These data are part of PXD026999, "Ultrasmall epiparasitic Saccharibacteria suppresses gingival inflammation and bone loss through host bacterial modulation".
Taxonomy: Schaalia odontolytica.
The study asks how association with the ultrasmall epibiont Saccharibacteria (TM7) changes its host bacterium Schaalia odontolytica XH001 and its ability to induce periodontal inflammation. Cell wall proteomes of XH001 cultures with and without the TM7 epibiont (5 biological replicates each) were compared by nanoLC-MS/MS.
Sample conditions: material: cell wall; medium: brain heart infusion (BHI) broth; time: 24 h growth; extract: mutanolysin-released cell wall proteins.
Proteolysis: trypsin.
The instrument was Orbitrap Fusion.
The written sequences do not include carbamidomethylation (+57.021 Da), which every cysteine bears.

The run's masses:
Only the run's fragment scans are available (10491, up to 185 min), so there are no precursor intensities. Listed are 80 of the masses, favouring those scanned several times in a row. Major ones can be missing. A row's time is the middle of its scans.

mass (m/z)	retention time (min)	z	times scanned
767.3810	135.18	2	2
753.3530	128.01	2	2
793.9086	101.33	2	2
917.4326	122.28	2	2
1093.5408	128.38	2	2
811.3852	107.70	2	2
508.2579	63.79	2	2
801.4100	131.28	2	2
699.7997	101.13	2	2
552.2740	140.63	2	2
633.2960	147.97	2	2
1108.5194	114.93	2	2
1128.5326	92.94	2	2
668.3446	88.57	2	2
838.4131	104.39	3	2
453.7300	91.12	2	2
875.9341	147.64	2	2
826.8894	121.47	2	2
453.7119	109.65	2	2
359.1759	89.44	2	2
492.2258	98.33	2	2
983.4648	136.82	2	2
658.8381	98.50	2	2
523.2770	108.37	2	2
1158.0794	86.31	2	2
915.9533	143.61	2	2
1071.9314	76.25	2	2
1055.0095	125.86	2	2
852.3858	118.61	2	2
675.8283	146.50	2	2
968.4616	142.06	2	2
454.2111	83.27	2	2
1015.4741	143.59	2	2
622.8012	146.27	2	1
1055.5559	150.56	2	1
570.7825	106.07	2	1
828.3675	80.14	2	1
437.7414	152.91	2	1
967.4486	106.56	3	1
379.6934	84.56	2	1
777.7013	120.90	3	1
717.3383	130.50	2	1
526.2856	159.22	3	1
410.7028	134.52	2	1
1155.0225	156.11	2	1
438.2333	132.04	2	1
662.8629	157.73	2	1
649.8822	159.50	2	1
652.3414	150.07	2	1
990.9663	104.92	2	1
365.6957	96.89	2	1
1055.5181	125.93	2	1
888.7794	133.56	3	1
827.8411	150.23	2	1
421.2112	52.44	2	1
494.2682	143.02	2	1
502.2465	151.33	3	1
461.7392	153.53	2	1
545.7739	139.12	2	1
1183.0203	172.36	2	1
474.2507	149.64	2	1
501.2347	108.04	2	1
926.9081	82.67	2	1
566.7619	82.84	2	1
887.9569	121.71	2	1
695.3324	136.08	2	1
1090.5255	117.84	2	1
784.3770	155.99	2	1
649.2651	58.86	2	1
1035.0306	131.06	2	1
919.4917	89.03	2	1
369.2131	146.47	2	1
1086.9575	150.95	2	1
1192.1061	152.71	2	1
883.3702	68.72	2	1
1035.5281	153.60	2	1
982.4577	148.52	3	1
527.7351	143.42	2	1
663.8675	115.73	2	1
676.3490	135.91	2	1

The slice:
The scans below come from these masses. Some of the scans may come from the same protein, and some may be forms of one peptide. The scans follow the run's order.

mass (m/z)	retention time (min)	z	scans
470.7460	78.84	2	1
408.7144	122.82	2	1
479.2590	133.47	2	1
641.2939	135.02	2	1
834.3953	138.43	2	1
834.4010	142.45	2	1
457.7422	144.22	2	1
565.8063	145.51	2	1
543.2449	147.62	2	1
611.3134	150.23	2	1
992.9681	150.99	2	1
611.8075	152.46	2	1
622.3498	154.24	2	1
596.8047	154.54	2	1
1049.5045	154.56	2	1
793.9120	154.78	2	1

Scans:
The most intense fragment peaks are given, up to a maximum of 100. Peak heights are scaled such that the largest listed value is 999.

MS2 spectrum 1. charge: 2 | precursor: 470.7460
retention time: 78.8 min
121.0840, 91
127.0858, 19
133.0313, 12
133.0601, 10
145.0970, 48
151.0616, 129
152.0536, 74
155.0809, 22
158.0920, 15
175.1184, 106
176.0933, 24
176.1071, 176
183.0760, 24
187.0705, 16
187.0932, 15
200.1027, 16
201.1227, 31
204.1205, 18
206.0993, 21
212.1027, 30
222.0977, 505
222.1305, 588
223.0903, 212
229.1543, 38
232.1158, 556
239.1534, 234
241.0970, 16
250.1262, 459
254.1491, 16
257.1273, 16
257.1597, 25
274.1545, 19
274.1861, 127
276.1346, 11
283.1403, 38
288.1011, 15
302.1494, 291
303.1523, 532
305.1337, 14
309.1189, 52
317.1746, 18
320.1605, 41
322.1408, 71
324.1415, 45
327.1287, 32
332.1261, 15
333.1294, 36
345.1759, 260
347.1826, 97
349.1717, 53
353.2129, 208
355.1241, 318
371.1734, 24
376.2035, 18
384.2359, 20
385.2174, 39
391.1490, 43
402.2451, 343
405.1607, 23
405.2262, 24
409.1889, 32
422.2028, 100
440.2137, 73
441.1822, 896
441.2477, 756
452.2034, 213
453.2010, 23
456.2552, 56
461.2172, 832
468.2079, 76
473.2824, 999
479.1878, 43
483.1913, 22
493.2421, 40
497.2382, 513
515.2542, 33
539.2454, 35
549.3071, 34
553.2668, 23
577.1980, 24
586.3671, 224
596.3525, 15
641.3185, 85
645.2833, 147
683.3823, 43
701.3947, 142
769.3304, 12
Peak labels: y1-NH3 = 158.0920 | y1 = 175.1184 | a3 = 212.1027 | y2-NH3 = 257.1597 | y2 = 274.1861 | a4 = 327.1287 | b4 = 355.1241 | y3-H2O = 384.2359 | y3-NH3 = 385.2174 | y3 = 402.2451 | a5 = 440.2137 | y4-NH3 = 456.2552 | b5 = 468.2079 | y4 = 473.2824 | b6 = 539.2454 | y5 = 586.3671 | y6-H2O = 683.3823 | y6 = 701.3947
Matches:
1. [Gln->pyro-Glu]-QGADLAQVR: 99%

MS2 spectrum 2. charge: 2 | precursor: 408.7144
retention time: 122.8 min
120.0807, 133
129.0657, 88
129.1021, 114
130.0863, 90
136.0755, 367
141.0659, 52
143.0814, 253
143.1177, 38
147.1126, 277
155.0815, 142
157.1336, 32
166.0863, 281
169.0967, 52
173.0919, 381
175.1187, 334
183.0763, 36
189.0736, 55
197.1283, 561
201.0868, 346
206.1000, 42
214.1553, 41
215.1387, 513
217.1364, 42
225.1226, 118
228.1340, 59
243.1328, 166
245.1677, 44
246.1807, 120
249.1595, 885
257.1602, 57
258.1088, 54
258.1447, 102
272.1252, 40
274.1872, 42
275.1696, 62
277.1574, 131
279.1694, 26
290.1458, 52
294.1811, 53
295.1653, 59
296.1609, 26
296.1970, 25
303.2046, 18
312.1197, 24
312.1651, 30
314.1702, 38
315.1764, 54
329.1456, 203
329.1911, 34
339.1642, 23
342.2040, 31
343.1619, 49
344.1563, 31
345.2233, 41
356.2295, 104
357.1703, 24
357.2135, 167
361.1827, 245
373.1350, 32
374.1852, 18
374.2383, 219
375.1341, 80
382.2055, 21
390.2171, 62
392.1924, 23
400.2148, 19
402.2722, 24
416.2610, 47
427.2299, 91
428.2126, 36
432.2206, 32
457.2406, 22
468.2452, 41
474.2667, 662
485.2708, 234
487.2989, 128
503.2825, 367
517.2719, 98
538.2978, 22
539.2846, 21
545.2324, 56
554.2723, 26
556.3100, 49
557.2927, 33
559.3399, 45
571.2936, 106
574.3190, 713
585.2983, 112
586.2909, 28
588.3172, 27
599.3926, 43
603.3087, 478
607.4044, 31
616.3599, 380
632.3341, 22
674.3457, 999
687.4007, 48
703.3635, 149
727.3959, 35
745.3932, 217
Peak labels: b2 = 143.0814 | y1 = 175.1187 | internal AAE = 272.1252 | y2 = 290.1458 | internal AEL-H2O = 296.1609 | internal AEL = 314.1702 | b4 = 343.1619 | y3-NH3 = 344.1563 | y3 = 361.1827 | y4-NH3 = 457.2406 | y4 = 474.2667 | y5-H2O = 585.2983 | y5 = 603.3087 | y6 = 674.3457
Matches:
1. AAAELADR: 99%

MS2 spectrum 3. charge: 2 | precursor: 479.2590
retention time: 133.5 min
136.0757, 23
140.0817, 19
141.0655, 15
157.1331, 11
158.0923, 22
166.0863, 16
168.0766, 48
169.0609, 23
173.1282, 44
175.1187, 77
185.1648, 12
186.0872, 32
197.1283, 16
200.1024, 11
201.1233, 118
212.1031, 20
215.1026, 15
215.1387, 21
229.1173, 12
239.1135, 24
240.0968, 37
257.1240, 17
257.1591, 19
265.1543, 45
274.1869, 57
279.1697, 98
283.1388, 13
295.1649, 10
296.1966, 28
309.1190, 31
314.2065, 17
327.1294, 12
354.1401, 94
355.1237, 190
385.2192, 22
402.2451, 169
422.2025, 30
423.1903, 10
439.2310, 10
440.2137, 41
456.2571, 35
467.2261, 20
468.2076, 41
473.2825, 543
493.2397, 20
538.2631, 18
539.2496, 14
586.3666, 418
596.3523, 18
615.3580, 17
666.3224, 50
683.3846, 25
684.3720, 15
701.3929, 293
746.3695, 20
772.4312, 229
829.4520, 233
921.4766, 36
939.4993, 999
Relative to scan 1, the neutral mass is about 17.03 Da heavier. Shared peaks include that scan's y1, y2, y3, y4, y5 and y6.
Peak labels: a2 = 158.0923 | b2-H2O = 168.0766 | b2-NH3 = 169.0609 | y1 = 175.1187 | b2 = 186.0872 | internal AQ = 200.1024 | internal DL-CO = 201.1233 | internal DL = 229.1173 | b3-H2O = 239.1135 | b3-NH3 = 240.0968 | b3 = 257.1240 | y2-NH3 = 257.1591 | y2 = 274.1869 | b4-H2O = 354.1401 | b4-NH3 = 355.1237 | y3-NH3 = 385.2192 | y3 = 402.2451 | y4-NH3 = 456.2571 | b5-H2O = 467.2261 | b5-NH3 = 468.2076 | y4 = 473.2825 | b6-H2O = 538.2631 | b6-NH3 = 539.2496 | y5 = 586.3666 | b7-H2O = 666.3224 | y6-H2O = 683.3846 | y6-NH3 = 684.3720 | y6 = 701.3929 | y7 = 772.4312 | y8 = 829.4520
Matches:
1. QGADLAQVR: 99%

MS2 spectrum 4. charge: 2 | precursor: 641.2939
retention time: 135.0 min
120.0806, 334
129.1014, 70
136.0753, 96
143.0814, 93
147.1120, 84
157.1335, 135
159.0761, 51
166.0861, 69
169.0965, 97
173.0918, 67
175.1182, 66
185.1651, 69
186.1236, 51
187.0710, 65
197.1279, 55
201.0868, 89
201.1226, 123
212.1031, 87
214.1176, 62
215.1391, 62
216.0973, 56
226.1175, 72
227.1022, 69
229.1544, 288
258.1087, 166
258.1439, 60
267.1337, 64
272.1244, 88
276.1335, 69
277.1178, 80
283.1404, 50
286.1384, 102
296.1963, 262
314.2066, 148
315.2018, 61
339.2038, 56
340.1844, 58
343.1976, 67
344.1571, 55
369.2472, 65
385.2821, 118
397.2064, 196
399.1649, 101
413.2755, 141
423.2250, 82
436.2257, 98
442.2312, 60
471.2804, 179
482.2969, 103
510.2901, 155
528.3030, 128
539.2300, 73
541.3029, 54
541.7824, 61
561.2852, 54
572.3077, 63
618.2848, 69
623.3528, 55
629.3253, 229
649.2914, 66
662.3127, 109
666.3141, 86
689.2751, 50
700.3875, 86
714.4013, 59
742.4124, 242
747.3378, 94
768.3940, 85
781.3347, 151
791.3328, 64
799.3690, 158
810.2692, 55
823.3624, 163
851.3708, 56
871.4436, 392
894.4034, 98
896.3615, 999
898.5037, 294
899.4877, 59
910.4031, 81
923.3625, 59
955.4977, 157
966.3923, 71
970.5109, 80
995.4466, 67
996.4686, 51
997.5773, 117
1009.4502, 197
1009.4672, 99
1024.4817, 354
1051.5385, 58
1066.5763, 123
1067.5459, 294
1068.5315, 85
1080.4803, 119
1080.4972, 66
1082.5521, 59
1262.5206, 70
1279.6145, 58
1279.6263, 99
Peak labels: Imm-F = 120.0806 | y1-H2O = 129.1014 | y1 = 147.1120 | a2 = 173.0918 | b2 = 201.0868 | y2-H2O = 258.1439 | b3 = 272.1244 | y3 = 423.2250 | y5-NH3 = 649.2914 | y5 = 666.3141 | y6 = 781.3347 | y7 = 896.3615 | y8 = 1009.4502 | y9 = 1080.4803
Matches:
1. EAAIDDQDFEK with an M+1 precursor: 90%

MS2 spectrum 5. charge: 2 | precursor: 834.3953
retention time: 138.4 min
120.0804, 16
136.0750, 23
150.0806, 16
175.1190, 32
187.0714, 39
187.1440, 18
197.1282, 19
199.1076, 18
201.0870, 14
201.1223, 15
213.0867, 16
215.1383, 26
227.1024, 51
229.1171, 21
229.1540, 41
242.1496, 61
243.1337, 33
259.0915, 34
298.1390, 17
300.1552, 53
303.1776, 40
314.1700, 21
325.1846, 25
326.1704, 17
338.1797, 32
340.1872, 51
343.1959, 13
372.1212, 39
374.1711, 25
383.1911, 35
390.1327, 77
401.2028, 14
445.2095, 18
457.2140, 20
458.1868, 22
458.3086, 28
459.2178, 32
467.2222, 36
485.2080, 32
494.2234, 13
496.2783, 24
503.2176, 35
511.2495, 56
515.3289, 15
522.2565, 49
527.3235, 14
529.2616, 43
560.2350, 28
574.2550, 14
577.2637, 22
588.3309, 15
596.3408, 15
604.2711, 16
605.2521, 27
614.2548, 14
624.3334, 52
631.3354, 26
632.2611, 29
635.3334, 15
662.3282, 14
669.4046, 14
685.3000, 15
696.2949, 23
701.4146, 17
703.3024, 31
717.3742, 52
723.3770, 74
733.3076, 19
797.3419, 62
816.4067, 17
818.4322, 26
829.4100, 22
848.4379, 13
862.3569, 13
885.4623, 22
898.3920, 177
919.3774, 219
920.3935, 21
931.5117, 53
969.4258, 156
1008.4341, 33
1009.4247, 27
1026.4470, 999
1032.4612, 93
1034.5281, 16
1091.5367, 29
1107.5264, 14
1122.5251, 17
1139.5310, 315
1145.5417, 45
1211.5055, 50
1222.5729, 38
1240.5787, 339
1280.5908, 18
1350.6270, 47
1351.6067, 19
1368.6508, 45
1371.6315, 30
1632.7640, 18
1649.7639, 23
Peak labels: Imm-Y = 136.0750 | y1 = 175.1190 | b2 = 187.0714 | internal TI-CO = 187.1440 | internal TI-H2O = 197.1282 | internal TI = 215.1383 | internal LQ = 242.1496 | internal EL = 243.1337 | b3 = 300.1552 | internal LQT-H2O = 325.1846 | y2 = 338.1797 | internal LQT = 343.1959 | y3 = 467.2222 | b5-H2O = 511.2495 | b5 = 529.2616 | b6-H2O = 624.3334 | y5 = 696.2949 | y6 = 797.3419 | y7 = 898.3920 | y8 = 969.4258 | y9-H2O = 1008.4341 | y9-NH3 = 1009.4247 | y9 = 1026.4470 | y10 = 1139.5310 | y11-H2O = 1222.5729 | y11 = 1240.5787 | y12-H2O = 1350.6270 | y12-NH3 = 1351.6067
Matches:
1. GELQTIGATTNDEYR: 99%

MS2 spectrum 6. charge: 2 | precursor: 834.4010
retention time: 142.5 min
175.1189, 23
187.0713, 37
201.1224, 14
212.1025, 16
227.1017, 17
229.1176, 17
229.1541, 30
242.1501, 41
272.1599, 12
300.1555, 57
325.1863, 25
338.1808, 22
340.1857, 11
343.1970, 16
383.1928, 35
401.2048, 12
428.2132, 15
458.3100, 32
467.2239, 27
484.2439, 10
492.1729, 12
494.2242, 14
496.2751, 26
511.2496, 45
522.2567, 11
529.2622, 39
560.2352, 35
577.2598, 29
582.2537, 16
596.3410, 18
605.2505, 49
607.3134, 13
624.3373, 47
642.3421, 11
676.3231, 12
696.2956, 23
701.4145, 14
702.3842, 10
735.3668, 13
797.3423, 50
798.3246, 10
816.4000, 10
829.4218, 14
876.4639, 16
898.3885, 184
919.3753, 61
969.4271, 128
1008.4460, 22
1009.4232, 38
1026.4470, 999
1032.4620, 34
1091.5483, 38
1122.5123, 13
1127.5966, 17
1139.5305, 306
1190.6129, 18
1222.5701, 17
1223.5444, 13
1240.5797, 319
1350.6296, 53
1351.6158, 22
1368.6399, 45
The same precursor as scan 5, but 4 min later. The peaks in common include that scan's y3, y5, y6, y7, y8, y9, y10 and y11.
Peak labels: y1 = 175.1189 | b2 = 187.0713 | internal LQ = 242.1501 | a3 = 272.1599 | b3 = 300.1555 | internal LQT-H2O = 325.1863 | y2 = 338.1808 | internal LQT = 343.1970 | b4 = 428.2132 | y3 = 467.2239 | b5-H2O = 511.2496 | b5 = 529.2622 | y4 = 582.2537 | b6-H2O = 624.3373 | b6 = 642.3421 | y5 = 696.2956 | y6 = 797.3423 | y7 = 898.3885 | y8 = 969.4271 | y9-H2O = 1008.4460 | y9-NH3 = 1009.4232 | y9 = 1026.4470 | y10-NH3 = 1122.5123 | y10 = 1139.5305 | y11-H2O = 1222.5701 | y11-NH3 = 1223.5444 | y11 = 1240.5797 | y12-H2O = 1350.6296 | y12-NH3 = 1351.6158 | y12 = 1368.6399
Matches:
1. GELQTIGATTNDEYR: 99%

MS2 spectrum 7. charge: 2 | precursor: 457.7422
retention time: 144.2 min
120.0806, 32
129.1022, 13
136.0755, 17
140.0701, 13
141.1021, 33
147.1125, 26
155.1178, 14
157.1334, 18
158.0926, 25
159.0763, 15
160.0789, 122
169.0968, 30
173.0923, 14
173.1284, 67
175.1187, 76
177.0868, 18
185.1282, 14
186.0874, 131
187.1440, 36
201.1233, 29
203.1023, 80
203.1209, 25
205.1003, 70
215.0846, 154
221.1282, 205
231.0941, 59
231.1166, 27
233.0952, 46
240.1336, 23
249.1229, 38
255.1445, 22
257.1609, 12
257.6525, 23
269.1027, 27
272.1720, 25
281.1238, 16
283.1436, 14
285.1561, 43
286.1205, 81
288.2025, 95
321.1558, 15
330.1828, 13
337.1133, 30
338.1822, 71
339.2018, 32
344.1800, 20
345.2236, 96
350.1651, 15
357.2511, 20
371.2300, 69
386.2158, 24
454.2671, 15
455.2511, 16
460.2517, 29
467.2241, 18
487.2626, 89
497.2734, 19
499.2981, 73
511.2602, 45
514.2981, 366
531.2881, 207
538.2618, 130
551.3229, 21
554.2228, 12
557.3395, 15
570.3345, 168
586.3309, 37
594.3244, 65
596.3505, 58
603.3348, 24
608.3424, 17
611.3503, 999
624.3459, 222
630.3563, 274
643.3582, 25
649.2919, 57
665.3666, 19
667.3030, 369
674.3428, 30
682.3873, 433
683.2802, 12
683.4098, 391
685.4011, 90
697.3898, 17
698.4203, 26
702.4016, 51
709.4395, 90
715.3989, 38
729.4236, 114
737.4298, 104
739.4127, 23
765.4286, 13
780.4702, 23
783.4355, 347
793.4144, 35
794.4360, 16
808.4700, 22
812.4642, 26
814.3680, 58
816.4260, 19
Peak labels: y1-NH3 = 158.0926 | y1 = 175.1187 | a2 = 205.1003 | b2-H2O = 215.0846 | b2 = 233.0952 | y4²⁺ = 257.6525 | b3-H2O = 286.1205 | y2 = 288.2025 | y4-NH3 = 497.2734 | y4 = 514.2981 | y5-NH3 = 594.3244 | y5 = 611.3503 | y6-NH3 = 665.3666 | y6 = 682.3873 | y7-H2O = 765.4286 | y7 = 783.4355
Matches:
1. MTAPPELR: 99%

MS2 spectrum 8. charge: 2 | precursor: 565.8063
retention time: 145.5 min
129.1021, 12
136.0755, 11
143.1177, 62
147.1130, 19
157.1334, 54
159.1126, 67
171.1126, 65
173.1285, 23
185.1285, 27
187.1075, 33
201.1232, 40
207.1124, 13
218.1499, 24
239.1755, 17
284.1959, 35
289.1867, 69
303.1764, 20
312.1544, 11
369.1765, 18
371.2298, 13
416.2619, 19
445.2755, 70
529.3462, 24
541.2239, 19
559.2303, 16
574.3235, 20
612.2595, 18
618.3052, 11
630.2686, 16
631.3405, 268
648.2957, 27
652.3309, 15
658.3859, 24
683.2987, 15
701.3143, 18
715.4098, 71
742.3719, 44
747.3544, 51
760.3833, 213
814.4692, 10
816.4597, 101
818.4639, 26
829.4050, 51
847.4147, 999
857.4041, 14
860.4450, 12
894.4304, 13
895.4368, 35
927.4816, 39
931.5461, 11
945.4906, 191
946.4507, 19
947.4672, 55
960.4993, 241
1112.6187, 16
Peak labels: y1-H2O = 129.1021 | a2 = 143.1177 | y1 = 147.1130 | b2 = 171.1126 | y2-NH3 = 201.1232 | y2 = 218.1499 | b3 = 284.1959 | y3 = 289.1867 | b4 = 371.2298 | y5 = 445.2755 | y6 = 574.3235 | y7 = 631.3405 | y8-H2O = 742.3719 | y8 = 760.3833 | y9-H2O = 829.4050 | y9 = 847.4147 | y10 = 960.4993
Matches:
1. GLISEGEGVAAK: 99%

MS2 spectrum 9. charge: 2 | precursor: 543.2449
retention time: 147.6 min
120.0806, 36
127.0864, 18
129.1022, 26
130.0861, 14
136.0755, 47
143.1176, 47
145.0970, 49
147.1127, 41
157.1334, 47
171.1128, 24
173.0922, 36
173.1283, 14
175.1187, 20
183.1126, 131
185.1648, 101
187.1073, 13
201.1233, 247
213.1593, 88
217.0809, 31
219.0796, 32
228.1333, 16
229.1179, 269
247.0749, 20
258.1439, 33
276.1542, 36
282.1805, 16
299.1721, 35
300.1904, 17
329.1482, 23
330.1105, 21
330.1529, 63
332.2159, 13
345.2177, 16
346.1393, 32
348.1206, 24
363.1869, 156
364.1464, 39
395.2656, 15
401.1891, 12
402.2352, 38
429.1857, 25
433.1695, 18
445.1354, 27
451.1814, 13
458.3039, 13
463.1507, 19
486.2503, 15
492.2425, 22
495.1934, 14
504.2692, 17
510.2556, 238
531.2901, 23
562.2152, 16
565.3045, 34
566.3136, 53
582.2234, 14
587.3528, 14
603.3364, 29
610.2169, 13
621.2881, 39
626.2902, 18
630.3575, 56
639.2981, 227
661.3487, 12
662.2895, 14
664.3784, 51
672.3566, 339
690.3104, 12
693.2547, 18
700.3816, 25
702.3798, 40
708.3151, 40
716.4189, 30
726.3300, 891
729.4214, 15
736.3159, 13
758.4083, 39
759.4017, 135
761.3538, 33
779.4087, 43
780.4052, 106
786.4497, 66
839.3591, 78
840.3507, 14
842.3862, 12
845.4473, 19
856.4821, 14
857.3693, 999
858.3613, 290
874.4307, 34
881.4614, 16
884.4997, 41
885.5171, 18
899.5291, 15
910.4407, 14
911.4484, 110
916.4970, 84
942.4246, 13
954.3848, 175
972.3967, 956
Peak labels: Imm-F = 120.0806 | y1-H2O = 129.1022 | y1-NH3 = 130.0861 | y1 = 147.1127 | a2 = 201.1233 | internal SE = 217.0809 | internal MS = 219.0796 | b2 = 229.1179 | internal DM = 247.0749 | y2-H2O = 258.1439 | y2 = 276.1542 | internal MSE-H2O = 330.1105 | internal MSE = 348.1206 | y3 = 363.1869 | y7²⁺ = 429.1857 | internal SEFS = 451.1814 | internal DMSE = 463.1507 | y4-H2O = 492.2425 | internal MSEF = 495.1934 | y4 = 510.2556 | y5-H2O = 621.2881 | y5 = 639.2981 | y6-H2O = 708.3151 | y6 = 726.3300 | y7-H2O = 839.3591 | y7-NH3 = 840.3507 | y7 = 857.3693 | y8-H2O = 954.3848 | y8 = 972.3967
Matches:
1. LDMSEFSEK: 99%

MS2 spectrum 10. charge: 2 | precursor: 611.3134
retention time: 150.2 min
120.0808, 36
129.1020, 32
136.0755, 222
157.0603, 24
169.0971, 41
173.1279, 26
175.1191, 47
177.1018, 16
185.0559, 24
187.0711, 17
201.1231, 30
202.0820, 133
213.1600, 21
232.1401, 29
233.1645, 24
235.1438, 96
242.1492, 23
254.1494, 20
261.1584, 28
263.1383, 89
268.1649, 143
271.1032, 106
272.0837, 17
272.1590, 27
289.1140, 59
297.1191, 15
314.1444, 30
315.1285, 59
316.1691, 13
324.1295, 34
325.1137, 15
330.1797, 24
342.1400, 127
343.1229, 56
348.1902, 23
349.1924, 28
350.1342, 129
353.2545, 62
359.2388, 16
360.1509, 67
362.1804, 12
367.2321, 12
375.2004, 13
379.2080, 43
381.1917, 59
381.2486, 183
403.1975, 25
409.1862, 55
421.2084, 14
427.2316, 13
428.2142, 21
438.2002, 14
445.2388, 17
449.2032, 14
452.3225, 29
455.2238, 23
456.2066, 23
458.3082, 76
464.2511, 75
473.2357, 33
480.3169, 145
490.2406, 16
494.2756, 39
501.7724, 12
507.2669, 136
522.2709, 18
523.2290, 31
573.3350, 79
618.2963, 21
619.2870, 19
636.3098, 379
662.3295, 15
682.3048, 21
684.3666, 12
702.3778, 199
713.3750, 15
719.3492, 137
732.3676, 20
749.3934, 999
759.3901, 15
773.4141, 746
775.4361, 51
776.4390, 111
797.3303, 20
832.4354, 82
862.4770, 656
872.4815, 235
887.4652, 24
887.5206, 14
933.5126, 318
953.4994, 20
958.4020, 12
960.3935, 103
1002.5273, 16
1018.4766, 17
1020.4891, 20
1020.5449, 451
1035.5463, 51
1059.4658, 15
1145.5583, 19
Peak labels: Imm-F = 120.0808 | y1 = 175.1191 | b2-NH3 = 185.0559 | b2 = 202.0820 | y2 = 232.1401 | internal SAI-H2O = 254.1494 | b3-H2O = 271.1032 | internal SAI = 272.1590 | b3 = 289.1140 | b4-H2O = 342.1400 | b4-NH3 = 343.1229 | b4 = 360.1509 | y3-NH3 = 362.1804 | y6²⁺ = 375.2004 | y3 = 379.2080 | a5 = 445.2388 | b5-H2O = 455.2238 | b5-NH3 = 456.2066 | b5 = 473.2357 | y4-NH3 = 490.2406 | y9-H2O²⁺ = 501.7724 | y4 = 507.2669 | y5-H2O = 618.2963 | y5-NH3 = 619.2870 | y5 = 636.3098 | y6-NH3 = 732.3676 | y6 = 749.3934 | y7 = 862.4770 | y8 = 933.5126 | y9-H2O = 1002.5273 | y9 = 1020.5449
Matches:
1. SNSAILEQFGR: 99%

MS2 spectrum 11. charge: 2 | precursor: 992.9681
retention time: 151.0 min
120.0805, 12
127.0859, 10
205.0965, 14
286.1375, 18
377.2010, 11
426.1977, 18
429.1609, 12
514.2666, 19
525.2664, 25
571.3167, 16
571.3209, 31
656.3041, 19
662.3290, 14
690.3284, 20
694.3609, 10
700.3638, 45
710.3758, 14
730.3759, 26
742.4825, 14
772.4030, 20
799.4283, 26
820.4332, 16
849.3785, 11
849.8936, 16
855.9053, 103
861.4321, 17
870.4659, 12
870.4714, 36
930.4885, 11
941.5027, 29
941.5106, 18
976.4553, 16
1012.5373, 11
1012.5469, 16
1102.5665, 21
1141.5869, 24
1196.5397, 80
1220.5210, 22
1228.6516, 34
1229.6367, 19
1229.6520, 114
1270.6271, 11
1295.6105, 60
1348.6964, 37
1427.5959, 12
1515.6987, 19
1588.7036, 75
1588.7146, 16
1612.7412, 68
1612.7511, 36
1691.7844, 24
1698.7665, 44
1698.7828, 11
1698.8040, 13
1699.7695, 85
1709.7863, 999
Peak labels: Imm-F = 120.0805 | b2 = 205.0965 | y3 = 377.2010 | internal PPGYV = 514.2666 | a7 = 662.3290 | b7 = 690.3284 | y8 = 861.4321 | y9 = 976.4553 | y11 = 1196.5397 | y12 = 1295.6105 | y14 = 1515.6987 | y15 = 1612.7511 | b17-H2O = 1691.7844 | b17 = 1709.7863
Matches:
1. FGAPPGYVGYDEGGQLTEK: 99%

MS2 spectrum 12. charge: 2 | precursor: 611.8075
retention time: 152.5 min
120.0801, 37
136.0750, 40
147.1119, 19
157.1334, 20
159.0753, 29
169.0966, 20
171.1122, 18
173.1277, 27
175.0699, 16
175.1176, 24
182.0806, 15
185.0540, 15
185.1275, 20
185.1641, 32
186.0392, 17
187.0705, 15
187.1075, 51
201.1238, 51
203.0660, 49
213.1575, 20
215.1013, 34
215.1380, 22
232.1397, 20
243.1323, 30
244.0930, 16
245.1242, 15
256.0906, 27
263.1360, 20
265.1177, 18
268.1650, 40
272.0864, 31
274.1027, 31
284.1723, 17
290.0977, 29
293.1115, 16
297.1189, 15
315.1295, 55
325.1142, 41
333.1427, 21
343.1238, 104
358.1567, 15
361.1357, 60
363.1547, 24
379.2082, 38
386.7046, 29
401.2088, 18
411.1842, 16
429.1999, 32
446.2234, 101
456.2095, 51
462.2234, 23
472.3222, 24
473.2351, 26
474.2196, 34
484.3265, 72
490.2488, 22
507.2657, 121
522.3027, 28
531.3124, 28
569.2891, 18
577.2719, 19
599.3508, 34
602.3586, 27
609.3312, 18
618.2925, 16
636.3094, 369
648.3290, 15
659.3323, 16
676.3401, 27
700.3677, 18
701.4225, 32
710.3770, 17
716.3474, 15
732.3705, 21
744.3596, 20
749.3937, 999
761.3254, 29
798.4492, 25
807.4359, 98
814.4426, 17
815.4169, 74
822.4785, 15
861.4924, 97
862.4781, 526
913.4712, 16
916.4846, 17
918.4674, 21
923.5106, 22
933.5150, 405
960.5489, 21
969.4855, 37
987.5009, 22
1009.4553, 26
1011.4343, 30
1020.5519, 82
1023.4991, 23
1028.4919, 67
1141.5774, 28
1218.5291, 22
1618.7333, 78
Against scan 10, this peptide measures about 0.99 Da heavier. Recurring here: that scan's y2, y3, y4, y5, y6, y7, y8 and y9. Moved by the same mass: that scan's b2 to 203.0660, b3 to 290.0977, b4 to 361.1357, b5 to 474.2196.
Peak labels: Imm-F = 120.0801 | internal AI-CO = 157.1334 | internal SA = 159.0753 | a2 = 175.0699 | y1 = 175.1176 | b2-H2O = 185.0540 | internal AI = 185.1275 | b2-NH3 = 186.0392 | b2 = 203.0660 | internal LE-CO = 215.1380 | y2 = 232.1397 | internal LE = 243.1323 | internal N[Deamidated]SA-H2O = 256.0906 | b3-H2O = 272.0864 | internal N[Deamidated]SA = 274.1027 | b3 = 290.0977 | a4 = 333.1427 | b4-H2O = 343.1238 | b4 = 361.1357 | y3 = 379.2082 | a5 = 446.2234 | b5-H2O = 456.2095 | b5 = 474.2196 | y4 = 507.2657 | b6-H2O = 569.2891 | y5 = 636.3094 | b7 = 716.3474 | y6-NH3 = 732.3705 | y6 = 749.3937 | y7 = 862.4781 | y8-NH3 = 916.4846 | y8 = 933.5150 | y9 = 1020.5519
Matches:
1. SN[Deamidated]SAILEQFGR: 98%

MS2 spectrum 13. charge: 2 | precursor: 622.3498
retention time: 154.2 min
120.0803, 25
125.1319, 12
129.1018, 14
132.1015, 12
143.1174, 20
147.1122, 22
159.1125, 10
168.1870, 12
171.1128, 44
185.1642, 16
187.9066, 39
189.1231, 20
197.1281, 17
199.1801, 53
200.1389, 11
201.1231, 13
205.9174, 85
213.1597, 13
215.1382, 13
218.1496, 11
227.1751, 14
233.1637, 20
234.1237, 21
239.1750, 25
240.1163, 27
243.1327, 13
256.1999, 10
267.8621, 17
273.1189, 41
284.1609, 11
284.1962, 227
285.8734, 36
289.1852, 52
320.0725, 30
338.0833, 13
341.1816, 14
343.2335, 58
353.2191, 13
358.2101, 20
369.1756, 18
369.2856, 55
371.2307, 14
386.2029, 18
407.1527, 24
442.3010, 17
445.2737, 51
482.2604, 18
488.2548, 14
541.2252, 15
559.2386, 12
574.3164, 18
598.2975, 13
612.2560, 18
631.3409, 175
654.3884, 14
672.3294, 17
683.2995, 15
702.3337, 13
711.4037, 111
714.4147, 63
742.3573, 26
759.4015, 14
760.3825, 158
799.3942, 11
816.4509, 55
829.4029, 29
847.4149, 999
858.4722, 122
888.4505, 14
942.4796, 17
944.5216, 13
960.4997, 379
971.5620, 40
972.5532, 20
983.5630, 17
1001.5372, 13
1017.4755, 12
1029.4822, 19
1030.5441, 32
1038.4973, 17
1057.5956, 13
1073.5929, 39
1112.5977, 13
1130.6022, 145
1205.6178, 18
Compared with scan 8, the neutral mass is about 113.09 Da heavier. The peaks in common include scan 8's y2, y3, y5, y6, y7, y8, y9 and y10. Shifted by that mass: that scan's b2 to 284.1962 (b3 here).
Peak labels: y1-H2O = 129.1018 | a2 = 143.1174 | y1 = 147.1122 | b2 = 171.1128 | internal LI-CO = 199.1801 | y2-H2O = 200.1389 | y2-NH3 = 201.1231 | y2 = 218.1496 | internal LI = 227.1751 | a3 = 256.1999 | b3 = 284.1962 | y3 = 289.1852 | y4-NH3 = 371.2307 | y5 = 445.2737 | y6 = 574.3164 | y7 = 631.3409 | y8 = 760.3825 | y9-H2O = 829.4029 | y9 = 847.4149 | y10-H2O = 942.4796 | y10 = 960.4997 | y11 = 1073.5929 | y12-H2O = 1112.5977 | y12 = 1130.6022
Matches:
1. LGLISEGEGVAAK: 99%

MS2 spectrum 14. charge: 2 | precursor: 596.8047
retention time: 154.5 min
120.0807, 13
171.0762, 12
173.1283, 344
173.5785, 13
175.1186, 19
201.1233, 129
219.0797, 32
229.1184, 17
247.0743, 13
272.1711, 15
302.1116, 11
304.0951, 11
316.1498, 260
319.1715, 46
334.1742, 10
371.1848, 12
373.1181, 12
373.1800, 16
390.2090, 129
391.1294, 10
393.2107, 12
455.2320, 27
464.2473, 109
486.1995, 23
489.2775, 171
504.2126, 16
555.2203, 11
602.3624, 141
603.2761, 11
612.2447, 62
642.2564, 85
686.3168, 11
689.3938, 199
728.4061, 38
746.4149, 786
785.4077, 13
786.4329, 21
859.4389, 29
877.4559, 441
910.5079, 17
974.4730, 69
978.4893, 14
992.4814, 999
Peak labels: a2 = 173.1283 | y1 = 175.1186 | b2 = 201.1233 | internal DM-CO = 219.0797 | internal LD = 229.1184 | internal DM = 247.0743 | internal DMG = 304.0951 | b3 = 316.1498 | y3 = 319.1715 | y4-NH3 = 373.1800 | y4 = 390.2090 | internal DMGS = 391.1294 | b5-H2O = 486.1995 | y5 = 489.2775 | b5 = 504.2126 | y6 = 602.3624 | b7-H2O = 686.3168 | y7 = 689.3938 | y8-H2O = 728.4061 | y8 = 746.4149 | y9-H2O = 859.4389 | y9 = 877.4559 | y10-H2O = 974.4730 | y10 = 992.4814
Matches:
1. SLDMGSLVAGSR: 99%

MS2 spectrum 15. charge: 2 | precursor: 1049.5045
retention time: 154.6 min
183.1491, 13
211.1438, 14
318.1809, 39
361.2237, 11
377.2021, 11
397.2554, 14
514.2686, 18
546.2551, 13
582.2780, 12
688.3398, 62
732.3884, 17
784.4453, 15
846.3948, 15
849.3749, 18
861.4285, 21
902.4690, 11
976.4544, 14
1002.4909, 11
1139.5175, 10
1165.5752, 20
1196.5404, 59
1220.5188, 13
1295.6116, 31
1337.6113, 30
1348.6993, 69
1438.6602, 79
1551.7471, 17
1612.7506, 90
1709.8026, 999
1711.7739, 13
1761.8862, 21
Against scan 11, the neutral mass is about 113.07 Da heavier. Shared peaks include scan 11's y3, y8, y9, y11, y12 and y15.
Peak labels: b3 = 318.1809 | y3 = 377.2021 | internal PPGYV = 514.2686 | y7 = 732.3884 | y16-H2O²⁺ = 846.3948 | y8 = 861.4285 | b9 = 902.4690 | y9 = 976.4544 | y10 = 1139.5175 | y11 = 1196.5404 | y12 = 1295.6116 | y15 = 1612.7506 | y16 = 1709.8026
Matches:
1. LFGAPPGYVGYDEGGQLTEK: 90%

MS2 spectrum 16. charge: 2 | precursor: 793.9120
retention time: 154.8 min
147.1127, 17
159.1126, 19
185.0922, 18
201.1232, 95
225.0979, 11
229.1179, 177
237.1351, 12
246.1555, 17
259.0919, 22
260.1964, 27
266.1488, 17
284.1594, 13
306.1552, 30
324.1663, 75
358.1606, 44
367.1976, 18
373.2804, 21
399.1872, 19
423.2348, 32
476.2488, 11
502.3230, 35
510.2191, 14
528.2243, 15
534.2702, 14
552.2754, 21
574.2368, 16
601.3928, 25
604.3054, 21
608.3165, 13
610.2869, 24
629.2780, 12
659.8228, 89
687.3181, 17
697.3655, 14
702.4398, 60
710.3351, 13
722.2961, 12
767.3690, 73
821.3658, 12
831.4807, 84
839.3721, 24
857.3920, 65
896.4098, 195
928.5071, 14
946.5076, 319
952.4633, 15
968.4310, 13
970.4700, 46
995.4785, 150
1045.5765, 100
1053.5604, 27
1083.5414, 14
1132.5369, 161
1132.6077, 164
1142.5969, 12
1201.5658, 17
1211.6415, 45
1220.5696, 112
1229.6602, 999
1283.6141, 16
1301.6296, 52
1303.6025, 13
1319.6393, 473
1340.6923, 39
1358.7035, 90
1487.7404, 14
Peak labels: y1 = 147.1127 | internal PS = 185.0922 | a2 = 201.1232 | b2 = 229.1179 | internal EE = 259.0919 | y2 = 260.1964 | internal PSV-H2O = 266.1488 | internal PSV = 284.1594 | b3 = 358.1606 | y3 = 373.2804 | internal PSVD = 399.1872 | y4 = 502.3230 | y5 = 601.3928 | internal PSVDET = 629.2780 | y6 = 702.4398 | y7 = 831.4807 | y8 = 946.5076 | y9 = 1045.5765 | y10 = 1132.6077 | y11-H2O = 1211.6415 | y11 = 1229.6602 | y12-H2O = 1340.6923 | y12 = 1358.7035 | y13 = 1487.7404
Matches:
1. VEEPSVDETVEILK: 99%

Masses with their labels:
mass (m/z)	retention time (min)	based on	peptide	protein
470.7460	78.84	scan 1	[Gln->pyro-Glu]-QGADLAQVR	NDP-hexose 4-ketoreductase (A0A2I1I2D4)
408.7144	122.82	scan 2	AAAELADR	NDP-hexose 4-ketoreductase (A0A2I1I2D4)
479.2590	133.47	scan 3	QGADLAQVR	NDP-hexose 4-ketoreductase (A0A2I1I2D4)
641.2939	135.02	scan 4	EAAIDDQDFEK with an M+1 precursor	NDP-hexose 4-ketoreductase (A0A2I1I2D4)
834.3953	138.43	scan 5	GELQTIGATTNDEYR	NDP-hexose 4-ketoreductase (A0A2I1I2D4)
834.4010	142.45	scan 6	GELQTIGATTNDEYR	NDP-hexose 4-ketoreductase (A0A2I1I2D4)
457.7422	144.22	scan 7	MTAPPELR	NDP-hexose 4-ketoreductase (A0A2I1I2D4)
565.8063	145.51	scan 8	GLISEGEGVAAK	NDP-hexose 4-ketoreductase (A0A2I1I2D4)
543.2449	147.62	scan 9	LDMSEFSEK	NDP-hexose 4-ketoreductase (A0A2I1I2D4)
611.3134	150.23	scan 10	SNSAILEQFGR	NDP-hexose 4-ketoreductase (A0A2I1I2D4)
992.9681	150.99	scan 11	FGAPPGYVGYDEGGQLTEK	NDP-hexose 4-ketoreductase (A0A2I1I2D4)
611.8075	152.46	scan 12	SN[Deamidated]SAILEQFGR	NDP-hexose 4-ketoreductase (A0A2I1I2D4)
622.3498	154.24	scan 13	LGLISEGEGVAAK	NDP-hexose 4-ketoreductase (A0A2I1I2D4)
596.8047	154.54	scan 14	SLDMGSLVAGSR	NDP-hexose 4-ketoreductase (A0A2I1I2D4)
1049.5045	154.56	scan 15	LFGAPPGYVGYDEGGQLTEK	NDP-hexose 4-ketoreductase (A0A2I1I2D4)
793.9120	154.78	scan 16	VEEPSVDETVEILK	NDP-hexose 4-ketoreductase (A0A2I1I2D4)

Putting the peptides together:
- Scans 1, 2, 3, 4, 5, 6, 7, 8, 9, 10, 11, 12, 13, 14, 15 and 16: 13 peptides of NDP-hexose 4-ketoreductase (CYJ22_02020, A0A2I1I2D4). These scans cover residues 39-51, 131-139, 173-183, 256-267, 322-336, 354-367, 388-395, 422-429, 443-453, 587-595 and 601-620 of its 826 residues.